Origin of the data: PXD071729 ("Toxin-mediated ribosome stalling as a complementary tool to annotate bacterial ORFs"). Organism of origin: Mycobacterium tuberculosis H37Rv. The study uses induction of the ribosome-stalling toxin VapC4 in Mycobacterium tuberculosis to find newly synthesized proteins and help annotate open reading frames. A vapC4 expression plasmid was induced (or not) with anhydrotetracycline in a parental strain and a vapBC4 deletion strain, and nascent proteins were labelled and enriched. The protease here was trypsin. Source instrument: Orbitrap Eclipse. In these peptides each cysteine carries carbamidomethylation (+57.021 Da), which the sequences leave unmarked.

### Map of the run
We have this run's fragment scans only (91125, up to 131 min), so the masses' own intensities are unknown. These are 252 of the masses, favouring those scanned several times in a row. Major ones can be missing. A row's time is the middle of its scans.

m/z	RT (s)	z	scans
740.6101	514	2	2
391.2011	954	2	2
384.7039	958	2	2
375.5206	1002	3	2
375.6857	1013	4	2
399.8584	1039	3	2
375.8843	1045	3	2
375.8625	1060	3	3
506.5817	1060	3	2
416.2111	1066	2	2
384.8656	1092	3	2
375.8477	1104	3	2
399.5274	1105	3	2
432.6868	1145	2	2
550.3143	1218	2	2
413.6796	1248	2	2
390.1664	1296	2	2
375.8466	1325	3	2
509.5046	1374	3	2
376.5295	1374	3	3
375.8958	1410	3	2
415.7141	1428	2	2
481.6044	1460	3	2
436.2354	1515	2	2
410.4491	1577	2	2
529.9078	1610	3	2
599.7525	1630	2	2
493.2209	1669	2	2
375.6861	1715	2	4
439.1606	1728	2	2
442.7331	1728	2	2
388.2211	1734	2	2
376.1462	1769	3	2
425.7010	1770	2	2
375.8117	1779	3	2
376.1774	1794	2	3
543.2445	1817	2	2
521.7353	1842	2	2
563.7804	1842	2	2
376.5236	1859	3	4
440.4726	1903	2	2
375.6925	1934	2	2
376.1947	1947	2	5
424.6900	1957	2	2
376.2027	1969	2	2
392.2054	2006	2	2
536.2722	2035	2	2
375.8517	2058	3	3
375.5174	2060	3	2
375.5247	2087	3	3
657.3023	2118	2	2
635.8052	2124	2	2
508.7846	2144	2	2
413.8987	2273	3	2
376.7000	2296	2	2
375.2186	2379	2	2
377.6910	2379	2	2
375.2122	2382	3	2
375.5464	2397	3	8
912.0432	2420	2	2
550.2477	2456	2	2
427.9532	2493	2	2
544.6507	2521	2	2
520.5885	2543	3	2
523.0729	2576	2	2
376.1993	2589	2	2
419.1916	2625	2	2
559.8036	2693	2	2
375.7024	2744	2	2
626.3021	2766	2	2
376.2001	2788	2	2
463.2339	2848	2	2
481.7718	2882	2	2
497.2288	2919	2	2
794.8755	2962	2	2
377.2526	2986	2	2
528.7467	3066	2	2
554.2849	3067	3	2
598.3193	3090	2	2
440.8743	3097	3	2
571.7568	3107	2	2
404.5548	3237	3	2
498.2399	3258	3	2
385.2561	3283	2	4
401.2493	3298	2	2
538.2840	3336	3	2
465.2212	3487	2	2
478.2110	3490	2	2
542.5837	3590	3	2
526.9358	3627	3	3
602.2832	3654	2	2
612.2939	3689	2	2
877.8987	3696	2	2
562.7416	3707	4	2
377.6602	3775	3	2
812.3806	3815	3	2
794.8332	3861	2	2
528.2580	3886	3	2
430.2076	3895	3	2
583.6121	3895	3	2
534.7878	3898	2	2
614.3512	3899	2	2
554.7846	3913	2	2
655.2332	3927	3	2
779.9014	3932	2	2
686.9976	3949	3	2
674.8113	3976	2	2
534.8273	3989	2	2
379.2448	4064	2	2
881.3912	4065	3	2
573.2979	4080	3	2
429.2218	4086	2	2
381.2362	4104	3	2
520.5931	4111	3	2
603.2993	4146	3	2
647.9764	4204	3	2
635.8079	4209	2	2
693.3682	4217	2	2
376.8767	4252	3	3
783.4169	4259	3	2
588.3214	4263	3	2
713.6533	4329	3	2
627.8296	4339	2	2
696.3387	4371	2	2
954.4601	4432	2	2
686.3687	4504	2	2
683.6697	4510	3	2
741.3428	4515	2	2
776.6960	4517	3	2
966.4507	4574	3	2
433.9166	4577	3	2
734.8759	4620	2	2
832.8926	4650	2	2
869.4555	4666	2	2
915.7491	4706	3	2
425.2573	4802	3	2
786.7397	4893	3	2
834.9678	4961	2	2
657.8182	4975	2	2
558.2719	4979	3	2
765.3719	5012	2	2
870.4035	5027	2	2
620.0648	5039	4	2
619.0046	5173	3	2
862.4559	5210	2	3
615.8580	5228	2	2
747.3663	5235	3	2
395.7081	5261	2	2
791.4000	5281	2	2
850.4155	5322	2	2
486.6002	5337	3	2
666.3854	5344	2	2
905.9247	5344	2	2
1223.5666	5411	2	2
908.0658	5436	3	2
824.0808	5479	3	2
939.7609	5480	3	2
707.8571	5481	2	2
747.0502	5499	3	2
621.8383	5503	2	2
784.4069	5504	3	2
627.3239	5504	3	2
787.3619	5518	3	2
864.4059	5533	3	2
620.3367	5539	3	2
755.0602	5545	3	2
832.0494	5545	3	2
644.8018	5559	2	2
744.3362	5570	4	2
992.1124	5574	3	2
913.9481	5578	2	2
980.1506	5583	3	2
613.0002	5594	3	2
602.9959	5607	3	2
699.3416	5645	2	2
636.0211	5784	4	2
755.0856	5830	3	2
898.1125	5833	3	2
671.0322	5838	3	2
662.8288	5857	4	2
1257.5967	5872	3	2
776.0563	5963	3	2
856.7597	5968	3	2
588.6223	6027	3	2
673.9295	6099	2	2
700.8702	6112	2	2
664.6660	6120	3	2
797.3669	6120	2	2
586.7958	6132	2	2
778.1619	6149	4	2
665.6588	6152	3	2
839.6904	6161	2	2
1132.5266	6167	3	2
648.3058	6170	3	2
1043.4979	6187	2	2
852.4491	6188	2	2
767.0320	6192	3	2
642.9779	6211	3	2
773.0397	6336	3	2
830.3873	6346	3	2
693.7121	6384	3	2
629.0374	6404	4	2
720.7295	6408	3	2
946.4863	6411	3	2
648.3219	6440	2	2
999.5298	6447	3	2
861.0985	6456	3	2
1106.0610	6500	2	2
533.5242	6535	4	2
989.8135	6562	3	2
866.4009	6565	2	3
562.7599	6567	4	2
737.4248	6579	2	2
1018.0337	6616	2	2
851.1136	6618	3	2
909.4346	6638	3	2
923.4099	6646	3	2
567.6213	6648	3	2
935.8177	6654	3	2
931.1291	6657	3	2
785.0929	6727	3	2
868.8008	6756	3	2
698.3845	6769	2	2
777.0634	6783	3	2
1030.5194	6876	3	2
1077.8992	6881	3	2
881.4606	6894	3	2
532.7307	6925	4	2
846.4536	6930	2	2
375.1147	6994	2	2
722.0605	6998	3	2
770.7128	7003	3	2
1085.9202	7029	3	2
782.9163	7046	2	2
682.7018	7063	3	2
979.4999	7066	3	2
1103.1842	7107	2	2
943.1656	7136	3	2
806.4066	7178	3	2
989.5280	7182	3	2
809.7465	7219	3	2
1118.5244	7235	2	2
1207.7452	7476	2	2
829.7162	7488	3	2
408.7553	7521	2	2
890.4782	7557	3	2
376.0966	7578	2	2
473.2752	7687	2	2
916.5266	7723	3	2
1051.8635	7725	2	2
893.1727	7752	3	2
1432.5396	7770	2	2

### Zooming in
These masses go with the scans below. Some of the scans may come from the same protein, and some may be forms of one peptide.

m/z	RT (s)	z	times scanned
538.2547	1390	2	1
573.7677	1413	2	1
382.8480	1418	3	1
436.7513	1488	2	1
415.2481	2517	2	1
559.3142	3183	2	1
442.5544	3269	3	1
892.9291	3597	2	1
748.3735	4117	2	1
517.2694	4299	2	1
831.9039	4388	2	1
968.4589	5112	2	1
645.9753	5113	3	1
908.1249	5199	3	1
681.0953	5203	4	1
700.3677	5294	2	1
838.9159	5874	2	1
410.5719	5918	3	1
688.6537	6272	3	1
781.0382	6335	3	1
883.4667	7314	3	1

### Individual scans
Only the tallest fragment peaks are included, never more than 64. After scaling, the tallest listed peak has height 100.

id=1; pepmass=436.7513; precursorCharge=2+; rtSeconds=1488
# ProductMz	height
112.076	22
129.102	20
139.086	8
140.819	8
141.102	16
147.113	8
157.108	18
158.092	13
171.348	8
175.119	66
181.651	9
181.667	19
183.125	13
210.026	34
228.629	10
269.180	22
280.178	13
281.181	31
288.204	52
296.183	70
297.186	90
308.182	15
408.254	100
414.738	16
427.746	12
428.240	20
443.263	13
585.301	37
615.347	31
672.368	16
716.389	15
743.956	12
Proposed peptide: RTPTELR (80%)
Protein: Trehalose-2-sulfate acyltransferase PapA2 (papA2, P9WIK7), if the peptide is right
Annotated peaks:
y1-18	157.11
y1-17	158.09
y1	175.12
b4^2	228.63
y2	288.20
y5^2	308.18
precursor-18^2	427.75
precursor-17^2	428.24
b5	585.30
y5	615.35
y6	716.39

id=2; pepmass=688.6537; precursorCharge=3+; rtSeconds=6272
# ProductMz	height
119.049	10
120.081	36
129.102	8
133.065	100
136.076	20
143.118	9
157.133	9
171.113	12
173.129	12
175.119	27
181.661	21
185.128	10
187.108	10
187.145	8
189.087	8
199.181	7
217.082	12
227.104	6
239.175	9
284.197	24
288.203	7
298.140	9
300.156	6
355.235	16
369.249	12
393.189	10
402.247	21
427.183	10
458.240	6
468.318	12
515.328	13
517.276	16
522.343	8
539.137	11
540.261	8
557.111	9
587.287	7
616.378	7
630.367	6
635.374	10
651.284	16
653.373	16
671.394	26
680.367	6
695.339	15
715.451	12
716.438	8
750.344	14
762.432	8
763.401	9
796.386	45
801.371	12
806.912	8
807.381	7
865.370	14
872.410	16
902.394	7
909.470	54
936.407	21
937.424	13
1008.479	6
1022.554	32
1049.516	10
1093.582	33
Proposed peptide: SETSAPAEELLADVEEAM(ox)R (90%)
Protein: Conserved protein (Rv1466, O53157)
Annotated peaks:
y1	175.12
a2	189.09
b2	217.08
y3	393.19
y6	750.34
y7-64	801.37
y7	865.37
y8-64	872.41
y8	936.41

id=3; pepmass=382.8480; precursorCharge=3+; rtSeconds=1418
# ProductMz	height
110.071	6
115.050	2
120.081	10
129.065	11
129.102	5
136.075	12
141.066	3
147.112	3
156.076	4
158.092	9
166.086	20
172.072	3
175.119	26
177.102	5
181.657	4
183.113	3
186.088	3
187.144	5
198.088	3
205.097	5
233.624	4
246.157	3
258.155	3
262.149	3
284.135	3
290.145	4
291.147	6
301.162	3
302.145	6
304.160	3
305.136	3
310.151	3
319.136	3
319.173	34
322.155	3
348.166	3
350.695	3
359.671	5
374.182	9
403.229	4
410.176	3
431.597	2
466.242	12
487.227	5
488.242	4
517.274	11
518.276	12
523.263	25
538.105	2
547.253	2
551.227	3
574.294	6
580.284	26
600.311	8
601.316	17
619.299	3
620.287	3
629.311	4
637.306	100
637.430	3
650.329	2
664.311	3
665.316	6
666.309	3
Proposed peptide: HGQSYGNVER (99%)
Protein: Probable phosphoglycerate mutase (Phosphoglyceromutase) (Phosphoglycerate phosphomutase) (Rv3837c, P96241)
Annotated peaks:
Imm-H	110.07
Imm-Y	136.08
y1-17	158.09
y1	175.12
y2	304.16
b3-18	305.14
y3	403.23
b4	410.18
y4	517.27
y5	574.29

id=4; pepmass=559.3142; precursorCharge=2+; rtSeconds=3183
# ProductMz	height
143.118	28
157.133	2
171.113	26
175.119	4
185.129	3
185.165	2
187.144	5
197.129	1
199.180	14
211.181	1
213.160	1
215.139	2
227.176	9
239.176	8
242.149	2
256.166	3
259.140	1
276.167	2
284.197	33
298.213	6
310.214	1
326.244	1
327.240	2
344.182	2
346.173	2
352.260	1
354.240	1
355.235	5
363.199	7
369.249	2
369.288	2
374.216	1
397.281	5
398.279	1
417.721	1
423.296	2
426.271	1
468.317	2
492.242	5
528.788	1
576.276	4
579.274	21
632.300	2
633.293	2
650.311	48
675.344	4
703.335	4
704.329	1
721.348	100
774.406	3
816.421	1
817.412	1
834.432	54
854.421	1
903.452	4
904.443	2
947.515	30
Proposed peptide: AVLLAASESTR (99%)
Protein: NAD(P) transhydrogenase subunit alpha part 1 (pntAa, P96832)
Annotated peaks:
a2	143.12
internal-LA-28	157.13
b2	171.11
y1	175.12
internal-LA	185.13
internal-VL-28	185.17
internal-LL-28	199.18
internal-VL	213.16
internal-LL	227.18
internal-LAA	256.17
y2-17	259.14
y2	276.17
b3	284.20
internal-LLA	298.21
internal-VLL	326.24
y3-17	346.17
y3	363.20
internal-LLAA	369.25
a4	369.29
b4	397.28
y8^2	417.72
b5	468.32
y4	492.24
y5	579.27
y6-18	632.30
y6	650.31
y7-18	703.34
y7	721.35
y8-18	816.42
y8-17	817.41
y8	834.43
y9	947.52
Further peaks fit a co-eluting peptide: TLEVVSDAAGR (2+, m/z 559.30): b2 215.14, b3 344.18, y4 374.22, y6 576.28, y7 675.34, y8 774.41, y9 903.45

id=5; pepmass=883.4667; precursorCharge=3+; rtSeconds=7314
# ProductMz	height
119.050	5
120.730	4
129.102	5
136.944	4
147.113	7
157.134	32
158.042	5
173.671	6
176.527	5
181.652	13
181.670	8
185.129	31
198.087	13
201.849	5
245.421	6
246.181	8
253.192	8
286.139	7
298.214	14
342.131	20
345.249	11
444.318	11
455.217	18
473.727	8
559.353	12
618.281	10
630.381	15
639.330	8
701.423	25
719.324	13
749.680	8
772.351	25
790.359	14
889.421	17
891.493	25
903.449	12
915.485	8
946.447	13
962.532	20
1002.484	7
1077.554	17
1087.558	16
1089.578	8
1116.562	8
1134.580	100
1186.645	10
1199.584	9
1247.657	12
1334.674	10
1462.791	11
Proposed peptide: ALLPDELYTAVGASIGDAW(kyn)AADVVVK (90%)
Protein: NAD(P) transhydrogenase subunit alpha part 1 (pntAa, P96832)
Annotated peaks:
y1-18	129.10
y1	147.11
a2	157.13
b2	185.13
y2	246.18
internal-IGD	286.14
b3	298.21
internal-PDE	342.13
y3	345.25
y4	444.32
internal-LPDE	455.22
y5	559.35
internal-PDELY	618.28
y6	630.38
b6	639.33
y7	701.42
internal-PDELYT	719.32
y8	891.49
b8	915.49
y9	962.53
y10	1077.55
b10	1087.56
y11-18	1116.56
y11	1134.58
b11	1186.65
y12	1247.66
y13	1334.67

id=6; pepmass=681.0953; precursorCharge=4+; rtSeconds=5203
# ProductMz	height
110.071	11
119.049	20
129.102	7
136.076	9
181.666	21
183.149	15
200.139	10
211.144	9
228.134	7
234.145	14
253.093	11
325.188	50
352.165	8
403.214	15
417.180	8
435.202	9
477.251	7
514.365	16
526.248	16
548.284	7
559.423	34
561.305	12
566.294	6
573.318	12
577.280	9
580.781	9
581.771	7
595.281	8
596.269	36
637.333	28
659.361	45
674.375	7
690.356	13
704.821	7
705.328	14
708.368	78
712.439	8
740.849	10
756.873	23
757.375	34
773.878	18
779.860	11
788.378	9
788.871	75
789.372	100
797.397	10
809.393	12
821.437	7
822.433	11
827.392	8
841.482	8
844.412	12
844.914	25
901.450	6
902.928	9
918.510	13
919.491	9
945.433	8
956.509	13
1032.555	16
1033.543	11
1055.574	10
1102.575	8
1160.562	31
Proposed peptide: HDVTIAAPLNLPATM(ox)PEHASELYSK (99%)
Protein: NAD(P) transhydrogenase subunit alpha part 1 (pntAa, P96832)
Annotated peaks:
Imm-H	110.07
y1-18	129.10
Imm-Y	136.08
y2	234.15
b2	253.09
internal-PLN	325.19
b3	352.17
b8^2	403.21
internal-PATM(ox)	417.18
b4-18	435.20
y14^3	526.25
b5-18	548.28
b5	566.29
b11^2	573.32
y10^2	580.78
b6	637.33
b7-18	690.36
y12^2	704.82
b7	708.37
y14-64^2	756.87
y14-64^2 isotope	757.38
y14-18^2	779.86
y14^2	788.87
y14^2 isotope	789.37
y7	797.40
b9	918.51
b10	1032.56
y10	1160.56

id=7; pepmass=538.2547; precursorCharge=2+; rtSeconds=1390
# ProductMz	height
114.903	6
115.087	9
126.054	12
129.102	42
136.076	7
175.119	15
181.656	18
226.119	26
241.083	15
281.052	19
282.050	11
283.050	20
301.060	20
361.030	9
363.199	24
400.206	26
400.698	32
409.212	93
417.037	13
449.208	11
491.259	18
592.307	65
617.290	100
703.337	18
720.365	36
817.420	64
Proposed peptide: (ac)-TDPQTQSTR (99%)
Protein: NAD(P) transhydrogenase subunit alpha part 1 (pntAa, P96832)
Annotated peaks:
y1	175.12
internal-PQ	226.12
b2-18	241.08
y3	363.20
y7-18^2	400.21
y7-17^2	400.70
y7^2	409.21
y4	491.26
y5	592.31
y6-17	703.34
y6	720.37
y7	817.42

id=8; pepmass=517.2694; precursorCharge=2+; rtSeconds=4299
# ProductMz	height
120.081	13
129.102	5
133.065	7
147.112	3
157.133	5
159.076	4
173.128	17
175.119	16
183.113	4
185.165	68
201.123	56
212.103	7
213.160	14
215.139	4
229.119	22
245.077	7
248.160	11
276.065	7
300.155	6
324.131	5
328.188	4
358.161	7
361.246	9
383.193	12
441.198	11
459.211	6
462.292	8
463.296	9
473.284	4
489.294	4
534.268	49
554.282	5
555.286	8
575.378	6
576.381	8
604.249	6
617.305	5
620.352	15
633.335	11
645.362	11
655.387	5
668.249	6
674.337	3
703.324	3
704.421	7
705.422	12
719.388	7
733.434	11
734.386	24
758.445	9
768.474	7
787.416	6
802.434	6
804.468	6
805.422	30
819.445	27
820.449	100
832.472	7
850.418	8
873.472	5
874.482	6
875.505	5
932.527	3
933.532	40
Proposed peptide: DLATVPFDR (99%)
Protein: Trehalose-2-sulfate acyltransferase PapA2 (papA2, P9WIK7)
Annotated peaks:
Imm-F	120.08
y1	175.12
a2	201.12
b2	229.12
b3	300.16
b4-18	383.19
y4	534.27
y5	633.34
y6	734.39
y7-18	787.42
y7	805.42
Further peaks fit a co-eluting peptide: VLDELTLTK (2+, m/z 516.30): y1 147.11, b2 213.16, y2 248.16, b3 328.19, y3 361.25, y4 462.29, y5 575.38, y6 704.42, y7 819.45, y8 932.53

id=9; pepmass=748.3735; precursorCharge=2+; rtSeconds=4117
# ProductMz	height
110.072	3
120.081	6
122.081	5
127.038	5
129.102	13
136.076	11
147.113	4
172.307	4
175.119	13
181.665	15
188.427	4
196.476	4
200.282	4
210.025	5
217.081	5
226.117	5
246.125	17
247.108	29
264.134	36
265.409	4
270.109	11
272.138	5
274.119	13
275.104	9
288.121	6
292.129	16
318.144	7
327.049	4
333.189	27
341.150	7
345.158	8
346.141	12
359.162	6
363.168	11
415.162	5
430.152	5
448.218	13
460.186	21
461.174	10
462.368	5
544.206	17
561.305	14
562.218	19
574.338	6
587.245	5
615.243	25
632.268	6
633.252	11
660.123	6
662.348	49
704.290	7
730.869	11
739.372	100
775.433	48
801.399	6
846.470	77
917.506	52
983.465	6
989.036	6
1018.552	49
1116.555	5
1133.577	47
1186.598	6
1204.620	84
Proposed peptide: QYADTAALTLDSAR (99%)
Protein: Trehalose-2-sulfate acyltransferase PapA2 (papA2, P9WIK7)
Annotated peaks:
Imm-Y	136.08
y1	175.12
internal-DT	217.08
a2	264.13
internal-ADT-18	270.11
b2-18	274.12
b2-17	275.10
internal-ADT	288.12
b2	292.13
y3	333.19
b3-18	345.16
b3-17	346.14
b3	363.17
y4	448.22
b4-18	460.19
y5	561.31
b5-17	562.22
b6-18	632.27
b6-17	633.25
y6	662.35
b7-17	704.29
precursor-18^2	739.37
y7	775.43
y8	846.47
y9	917.51
y10	1018.55
y11-17	1116.56
y11	1133.58
y12-18	1186.60
y12	1204.62

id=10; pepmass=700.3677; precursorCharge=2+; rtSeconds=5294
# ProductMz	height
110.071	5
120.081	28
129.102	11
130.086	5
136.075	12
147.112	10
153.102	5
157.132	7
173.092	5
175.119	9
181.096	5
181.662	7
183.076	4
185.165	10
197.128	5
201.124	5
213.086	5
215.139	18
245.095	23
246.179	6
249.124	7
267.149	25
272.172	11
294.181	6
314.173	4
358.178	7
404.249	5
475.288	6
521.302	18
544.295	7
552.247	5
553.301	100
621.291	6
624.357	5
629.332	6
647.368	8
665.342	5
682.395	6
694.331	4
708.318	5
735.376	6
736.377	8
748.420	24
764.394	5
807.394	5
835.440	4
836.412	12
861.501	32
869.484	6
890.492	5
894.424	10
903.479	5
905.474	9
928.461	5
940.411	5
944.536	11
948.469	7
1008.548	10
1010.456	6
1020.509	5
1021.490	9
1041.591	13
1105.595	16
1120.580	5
Proposed peptide: FFPM(ox)LTTAAGTVK (99%)
Protein: NAD(P) transhydrogenase subunit alpha part 1 (pntAa, P96832)
Annotated peaks:
Imm-F	120.08
y1-18	129.10
y1-17	130.09
y1	147.11
internal-TA	173.09
internal-LT-18	197.13
internal-TV	201.12
internal-LT	215.14
internal-PM(ox)	245.10
y2	246.18
a2	267.15
internal-PM(ox)L	358.18
y4	404.25
y5	475.29
y11-64^2	521.30
y11-18^2	544.30
y11^2	553.30
y7	647.37
y8	748.42
b7-18	836.41
y9	861.50
y10-64	944.54
y10	1008.55
y11-64	1041.59
y11	1105.60

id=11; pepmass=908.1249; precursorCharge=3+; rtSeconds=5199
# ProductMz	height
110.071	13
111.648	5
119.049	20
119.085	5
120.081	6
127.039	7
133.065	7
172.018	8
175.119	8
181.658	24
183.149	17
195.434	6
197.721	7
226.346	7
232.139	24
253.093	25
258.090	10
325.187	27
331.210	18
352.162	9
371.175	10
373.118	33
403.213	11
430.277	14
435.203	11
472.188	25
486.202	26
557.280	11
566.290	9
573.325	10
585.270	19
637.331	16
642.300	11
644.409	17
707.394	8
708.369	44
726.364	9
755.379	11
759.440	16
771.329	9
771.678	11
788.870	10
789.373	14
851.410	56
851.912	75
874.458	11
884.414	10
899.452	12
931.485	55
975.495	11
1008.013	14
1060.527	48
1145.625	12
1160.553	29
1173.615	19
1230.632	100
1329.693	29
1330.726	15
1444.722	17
Proposed peptide: HDVTIAAPLNLPATM(ox)PEHASELYSK isolated at M+1 (90%)
Protein: NAD(P) transhydrogenase subunit alpha part 1 (pntAa, P96832)
Annotated peaks:
Imm-H	110.07
b2	253.09
b3	352.16
b8^2	403.21
b4-18	435.20
b5	566.29
b11^2	573.33
b6	637.33
b7	708.37
y6	726.36
y14^2	788.87
y14^2 isotope	789.37
b11	1145.63
y10	1160.55

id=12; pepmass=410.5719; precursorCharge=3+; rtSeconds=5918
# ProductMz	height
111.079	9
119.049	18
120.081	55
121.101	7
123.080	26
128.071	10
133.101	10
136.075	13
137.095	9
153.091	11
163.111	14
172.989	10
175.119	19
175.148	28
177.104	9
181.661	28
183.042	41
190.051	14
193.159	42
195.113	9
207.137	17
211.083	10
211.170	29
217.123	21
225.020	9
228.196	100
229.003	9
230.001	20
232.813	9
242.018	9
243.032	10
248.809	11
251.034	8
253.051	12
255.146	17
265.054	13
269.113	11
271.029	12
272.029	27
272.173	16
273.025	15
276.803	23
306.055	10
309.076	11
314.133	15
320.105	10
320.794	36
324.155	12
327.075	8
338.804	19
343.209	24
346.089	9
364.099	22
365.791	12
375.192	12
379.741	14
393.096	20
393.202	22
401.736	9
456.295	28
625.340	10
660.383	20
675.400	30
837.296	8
Proposed peptide: GGQTLIGFLAPR (90%)
Protein: NAD(P) transhydrogenase subunit alpha part 1 (pntAa, P96832)
Annotated peaks:
Imm-F	120.08
y1	175.12
y2-17	255.15
y2	272.17
y3	343.21
y4	456.30
y6	660.38

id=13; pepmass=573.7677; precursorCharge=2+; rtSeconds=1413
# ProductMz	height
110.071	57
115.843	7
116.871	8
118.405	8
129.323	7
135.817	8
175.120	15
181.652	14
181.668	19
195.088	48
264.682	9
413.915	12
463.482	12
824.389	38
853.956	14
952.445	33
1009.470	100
Proposed peptide: HGQSYGNVER (90%)
Protein: Probable phosphoglycerate mutase (Phosphoglyceromutase) (Phosphoglycerate phosphomutase) (Rv3837c, P96241)
Annotated peaks:
Imm-H	110.07
y1	175.12
b2	195.09
y7	824.39
y8	952.45
y9	1009.47

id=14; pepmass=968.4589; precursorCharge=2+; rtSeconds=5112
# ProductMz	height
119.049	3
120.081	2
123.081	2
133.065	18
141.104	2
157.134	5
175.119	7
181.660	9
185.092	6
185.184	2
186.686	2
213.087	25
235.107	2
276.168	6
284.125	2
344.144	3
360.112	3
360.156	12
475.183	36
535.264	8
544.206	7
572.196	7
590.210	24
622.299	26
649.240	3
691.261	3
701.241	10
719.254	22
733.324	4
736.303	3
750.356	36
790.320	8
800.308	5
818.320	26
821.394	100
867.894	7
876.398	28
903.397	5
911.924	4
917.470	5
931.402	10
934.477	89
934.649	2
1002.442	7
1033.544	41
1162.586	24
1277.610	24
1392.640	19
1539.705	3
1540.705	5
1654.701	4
Proposed peptide: LAPDFDDEVIAQSCVTR (99%)
Protein: NAD(P) transhydrogenase subunit alpha part 1 (pntAa, P96832)
Annotated peaks:
Imm-F	120.08
a2	157.13
y1	175.12
internal-PD-28	185.09
internal-PD	213.09
y2	276.17
internal-APD	284.13
internal-DEV	344.14
internal-PDF	360.16
internal-PDFD	475.18
y4	535.26
internal-PDFDD	590.21
y5	622.30
internal-PDFDDE	719.25
y6-17	733.32
y6	750.36
y7	821.39
y15-17^2	867.89
y15^2	876.40
y16-17^2	903.40
y16^2	911.92
y8	934.48
b9	1002.44
y9	1033.54
y10	1162.59
y11	1277.61
y12	1392.64
y13	1539.71
y13 isotope	1540.71

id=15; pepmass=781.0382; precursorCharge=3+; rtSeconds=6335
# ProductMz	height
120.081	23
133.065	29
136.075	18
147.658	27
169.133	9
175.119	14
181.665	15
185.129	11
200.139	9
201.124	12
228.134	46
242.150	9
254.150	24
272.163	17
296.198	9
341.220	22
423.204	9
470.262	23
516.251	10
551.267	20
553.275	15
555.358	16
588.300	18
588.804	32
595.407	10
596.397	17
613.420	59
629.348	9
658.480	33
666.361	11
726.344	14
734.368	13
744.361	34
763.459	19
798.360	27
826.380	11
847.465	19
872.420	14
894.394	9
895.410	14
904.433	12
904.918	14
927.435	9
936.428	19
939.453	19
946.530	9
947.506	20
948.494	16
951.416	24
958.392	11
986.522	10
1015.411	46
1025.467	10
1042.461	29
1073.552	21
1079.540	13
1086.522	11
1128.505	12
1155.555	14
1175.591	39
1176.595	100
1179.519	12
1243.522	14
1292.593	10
Proposed peptide: LNLEPGM(ox)TLLDIGCGW(kyn)GSTMR (85%)
Protein: Cyclopropane mycolic acid synthase 2 (cmaA2, P9WPB5)
Annotated peaks:
y1	175.12
a2	200.14
b2	228.13
b3	341.22
b4	470.26
internal-PGM(ox)TL	516.25
y5	551.27
y13-18^2	726.34
y7	798.36
b8	872.42
y17-64^2	904.43
y17-18^2	927.44
y17^2	936.43
y8	958.39
y9	1015.41
y10	1128.51
y11	1243.52

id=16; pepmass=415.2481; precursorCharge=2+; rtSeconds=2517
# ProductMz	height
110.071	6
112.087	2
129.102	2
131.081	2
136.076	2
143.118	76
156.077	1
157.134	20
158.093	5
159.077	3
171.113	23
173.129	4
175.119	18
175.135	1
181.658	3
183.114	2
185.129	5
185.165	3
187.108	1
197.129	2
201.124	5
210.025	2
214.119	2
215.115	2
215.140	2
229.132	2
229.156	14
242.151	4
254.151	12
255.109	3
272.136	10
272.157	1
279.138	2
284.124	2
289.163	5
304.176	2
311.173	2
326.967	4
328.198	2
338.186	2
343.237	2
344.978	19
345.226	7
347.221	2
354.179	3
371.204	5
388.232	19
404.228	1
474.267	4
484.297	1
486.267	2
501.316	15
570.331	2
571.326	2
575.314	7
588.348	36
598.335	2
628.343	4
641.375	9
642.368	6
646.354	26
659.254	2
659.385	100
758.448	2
Proposed peptide: AVASLVNR (99%)
Protein: NAD(P) transhydrogenase subunit alpha part 1 (pntAa, P96832)
Annotated peaks:
Imm-R-17	112.09
internal-AS-28	131.08
a2	143.12
y1-17	158.09
internal-AS	159.08
b2	171.11
internal-SL-28	173.13
y1	175.12
internal-SL-18	183.11
internal-SL	201.12
internal-VN	214.12
b3	242.15
y2-17	272.14
y2	289.16
b4-18	311.17
y3-17	371.20
y3	388.23
y4	501.32
y5-17	571.33
y5	588.35
y6-18	641.38
y6	659.39
y7	758.45

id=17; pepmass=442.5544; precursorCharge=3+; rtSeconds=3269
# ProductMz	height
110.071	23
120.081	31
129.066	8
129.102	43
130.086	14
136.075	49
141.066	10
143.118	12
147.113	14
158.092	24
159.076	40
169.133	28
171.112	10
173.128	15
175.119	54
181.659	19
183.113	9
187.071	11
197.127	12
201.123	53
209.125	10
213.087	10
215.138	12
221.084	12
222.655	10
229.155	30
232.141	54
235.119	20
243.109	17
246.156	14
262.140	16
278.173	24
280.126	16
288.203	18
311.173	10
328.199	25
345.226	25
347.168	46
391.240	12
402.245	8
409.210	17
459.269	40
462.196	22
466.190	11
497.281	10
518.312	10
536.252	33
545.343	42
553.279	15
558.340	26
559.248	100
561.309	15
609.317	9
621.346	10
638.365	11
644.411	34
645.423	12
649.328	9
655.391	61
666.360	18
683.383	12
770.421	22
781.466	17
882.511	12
Proposed peptide: KFYNLTPDDGR (99%)
Protein: Cyclopropane mycolic acid synthase 2 (cmaA2, P9WPB5)
Annotated peaks:
Imm-F	120.08
Imm-Y	136.08
y1-17	158.09
y1	175.12
y2	232.14
y5^2	280.13
y3	347.17
y4	462.20
b4-17	536.25
b4	553.28
y5	559.25
a5	638.37
b5-17	649.33
b5	666.36
Further peaks fit a co-eluting peptide: DAEQTHVSLGIR (3+, m/z 442.56): b2 187.07, y2 288.20, y3 345.23, y5 545.34, y6 644.41, y7 781.47, y8 882.51

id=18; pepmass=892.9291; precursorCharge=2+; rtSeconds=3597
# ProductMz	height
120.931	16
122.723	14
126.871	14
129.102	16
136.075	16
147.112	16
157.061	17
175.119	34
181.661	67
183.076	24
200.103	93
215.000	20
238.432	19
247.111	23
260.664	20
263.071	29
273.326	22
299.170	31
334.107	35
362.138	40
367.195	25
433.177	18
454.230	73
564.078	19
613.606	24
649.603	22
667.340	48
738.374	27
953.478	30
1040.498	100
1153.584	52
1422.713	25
Proposed peptide: AQVM(ox)DALSSQANVSGYK (99%)
Protein: NAD(P) transhydrogenase subunit alpha part 1 (pntAa, P96832)
Annotated peaks:
y1-18	129.10
Imm-Y	136.08
y1	147.11
b2-17	183.08
b2	200.10
internal-VM(ox)	247.11
internal-M(ox)D	263.07
b3	299.17
internal-M(ox)DA	334.11
internal-VM(ox)D	362.14
y3	367.20
internal-VM(ox)DA	433.18
y4	454.23
y6	667.34
y7	738.37
y10	1040.50
y11	1153.58

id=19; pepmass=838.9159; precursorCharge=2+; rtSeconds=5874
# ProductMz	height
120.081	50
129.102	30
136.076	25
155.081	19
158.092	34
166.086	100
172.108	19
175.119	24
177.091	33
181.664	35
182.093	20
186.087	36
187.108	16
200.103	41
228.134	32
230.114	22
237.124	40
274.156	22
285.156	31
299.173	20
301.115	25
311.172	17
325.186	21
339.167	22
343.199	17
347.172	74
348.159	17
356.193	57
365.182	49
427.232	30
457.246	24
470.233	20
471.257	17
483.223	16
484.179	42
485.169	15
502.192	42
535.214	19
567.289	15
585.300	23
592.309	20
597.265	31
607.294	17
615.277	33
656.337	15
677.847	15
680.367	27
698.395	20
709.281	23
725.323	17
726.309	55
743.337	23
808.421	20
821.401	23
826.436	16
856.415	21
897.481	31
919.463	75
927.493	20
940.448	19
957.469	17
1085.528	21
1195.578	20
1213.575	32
Proposed peptide: NADNSIGALTQAGVQAF (99%)
Protein: NAD(P) transhydrogenase subunit alpha part 1 (pntAa, P96832)
Annotated peaks:
Imm-F	120.08
a2	158.09
y1	166.09
internal-QA-28	172.11
b2	186.09
internal-QA	200.10
internal-VQ	228.13
internal-TQ	230.11
y2	237.12
internal-GVQ	285.16
internal-VQA	299.17
b3	301.12
internal-LTQ-18	325.19
internal-LTQ	343.20
y3-18	347.17
y3-17	348.16
internal-QAGV	356.19
y3	365.18
b5-18	484.18
b5-17	485.17
b5	502.19
y6	592.31
b6-18	597.27
b6	615.28
b8-18	725.32
b8-17	726.31
b8	743.34
y8	821.40
b9	856.42
b10-17	940.45
b10	957.47
b11	1085.53
b13-18	1195.58
b13	1213.58

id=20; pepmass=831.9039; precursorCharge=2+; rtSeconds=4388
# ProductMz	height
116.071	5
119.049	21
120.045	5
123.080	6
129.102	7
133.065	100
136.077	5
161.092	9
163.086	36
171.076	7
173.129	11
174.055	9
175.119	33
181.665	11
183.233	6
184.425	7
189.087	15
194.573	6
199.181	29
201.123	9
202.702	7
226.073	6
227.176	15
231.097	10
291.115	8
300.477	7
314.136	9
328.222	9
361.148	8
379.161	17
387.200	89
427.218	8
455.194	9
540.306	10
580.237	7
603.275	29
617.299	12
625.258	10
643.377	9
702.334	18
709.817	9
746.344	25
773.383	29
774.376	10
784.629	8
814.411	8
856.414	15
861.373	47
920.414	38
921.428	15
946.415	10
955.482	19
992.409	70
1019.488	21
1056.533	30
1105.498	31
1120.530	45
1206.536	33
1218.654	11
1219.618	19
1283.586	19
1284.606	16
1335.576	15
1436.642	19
Proposed peptide: LLTETLMDEQQGER (99%)
Protein: Trehalose-2-sulfate acyltransferase PapA2 (papA2, P9WIK7)
Annotated peaks:
y1	175.12
a2	199.18
b2	227.18
b3	328.22
b5-18	540.31
y5	617.30
y12-18^2	709.82
y6	746.34
y7	861.37
y8	992.41
y9	1105.50
y10	1206.54
b11-18	1284.61
y11	1335.58
y12	1436.64

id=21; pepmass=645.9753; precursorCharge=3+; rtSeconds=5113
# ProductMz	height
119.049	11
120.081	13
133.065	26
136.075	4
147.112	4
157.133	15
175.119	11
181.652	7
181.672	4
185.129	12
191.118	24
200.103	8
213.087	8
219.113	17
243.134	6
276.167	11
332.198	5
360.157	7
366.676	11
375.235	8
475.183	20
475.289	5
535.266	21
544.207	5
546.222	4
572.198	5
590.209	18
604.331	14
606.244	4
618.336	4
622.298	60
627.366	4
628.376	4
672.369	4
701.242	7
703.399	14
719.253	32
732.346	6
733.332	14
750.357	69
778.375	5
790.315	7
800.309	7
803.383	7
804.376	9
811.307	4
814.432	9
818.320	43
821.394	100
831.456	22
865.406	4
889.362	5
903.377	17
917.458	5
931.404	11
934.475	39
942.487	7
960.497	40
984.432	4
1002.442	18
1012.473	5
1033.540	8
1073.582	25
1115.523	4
Same neutral mass as scan 14, at another charge and at about the same time. Shared peaks include that scan's y1, y2, y4, y5, y6, y7, y8 and y9.
Proposed peptide: LAPDFDDEVIAQSCVTR (99%)
Protein: NAD(P) transhydrogenase subunit alpha part 1 (pntAa, P96832)
Annotated peaks:
Imm-F	120.08
a2	157.13
y1	175.12
b2	185.13
internal-AQ	200.10
internal-PD	213.09
y2	276.17
internal-PDF	360.16
y6-18^2	366.68
y3	375.24
internal-PDFD	475.18
y4	535.27
internal-PDFDD	590.21
y5	622.30
internal-PDFDDE	719.25
y6-18	732.35
y6-17	733.33
y6	750.36
y7-18	803.38
y7	821.39
b8	903.38
y8-17	917.46
y8	934.48
b9-18	984.43
b9	1002.44
y9	1033.54
b10	1115.52

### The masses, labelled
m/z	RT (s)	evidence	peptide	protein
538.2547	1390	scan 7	(ac)-TDPQTQSTR	pntAa
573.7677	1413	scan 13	HGQSYGNVER	Probable phosphoglycerate mutase (Phosphoglyceromutase) (Phosphoglycerate phosphomutase) (P96241)
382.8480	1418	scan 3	HGQSYGNVER	Probable phosphoglycerate mutase (Phosphoglyceromutase) (Phosphoglycerate phosphomutase) (P96241)
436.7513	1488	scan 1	RTPTELR (uncertain)	papA2, if the peptide is right
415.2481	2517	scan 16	AVASLVNR	pntAa
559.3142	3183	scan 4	AVLLAASESTR	pntAa
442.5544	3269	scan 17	KFYNLTPDDGR	cmaA2
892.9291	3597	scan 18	AQVM(ox)DALSSQANVSGYK	pntAa
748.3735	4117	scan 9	QYADTAALTLDSAR	papA2
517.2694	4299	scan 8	DLATVPFDR	papA2
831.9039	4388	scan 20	LLTETLMDEQQGER	papA2
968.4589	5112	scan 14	LAPDFDDEVIAQSCVTR	pntAa
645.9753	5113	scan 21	LAPDFDDEVIAQSCVTR	pntAa
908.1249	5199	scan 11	HDVTIAAPLNLPATM(ox)PEHASELYSK isolated at M+1	pntAa
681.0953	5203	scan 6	HDVTIAAPLNLPATM(ox)PEHASELYSK	pntAa
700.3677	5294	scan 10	FFPM(ox)LTTAAGTVK	pntAa
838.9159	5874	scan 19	NADNSIGALTQAGVQAF	pntAa
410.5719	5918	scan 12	GGQTLIGFLAPR	pntAa
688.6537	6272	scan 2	SETSAPAEELLADVEEAM(ox)R	Conserved protein (O53157)
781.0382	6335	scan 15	LNLEPGM(ox)TLLDIGCGW(kyn)GSTMR	cmaA2
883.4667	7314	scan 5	ALLPDELYTAVGASIGDAW(kyn)AADVVVK	pntAa

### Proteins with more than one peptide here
- Scans 4, 5, 6, 7, 10, 11, 12, 14, 16, 18, 19 and 21: 10 peptides of NAD(P) transhydrogenase subunit alpha part 1 (pntAa, P96832). These scans cover residues 2-10, 30-37, 51-76, 90-118, 129-169, 307-331 and 346-362 of its 366 residues.
- Scans 8, 9 and 20: 3 peptides of Trehalose-2-sulfate acyltransferase PapA2 (papA2, P9WIK7). These scans cover residues 210-223, 256-269 and 354-362 of its 468 residues. Scan 1 may belong here too.
- Scans 15 and 17: 2 peptides of Cyclopropane mycolic acid synthase 2 (cmaA2, P9WPB5). These scans cover residues 68-88 and 168-178 of its 302 residues.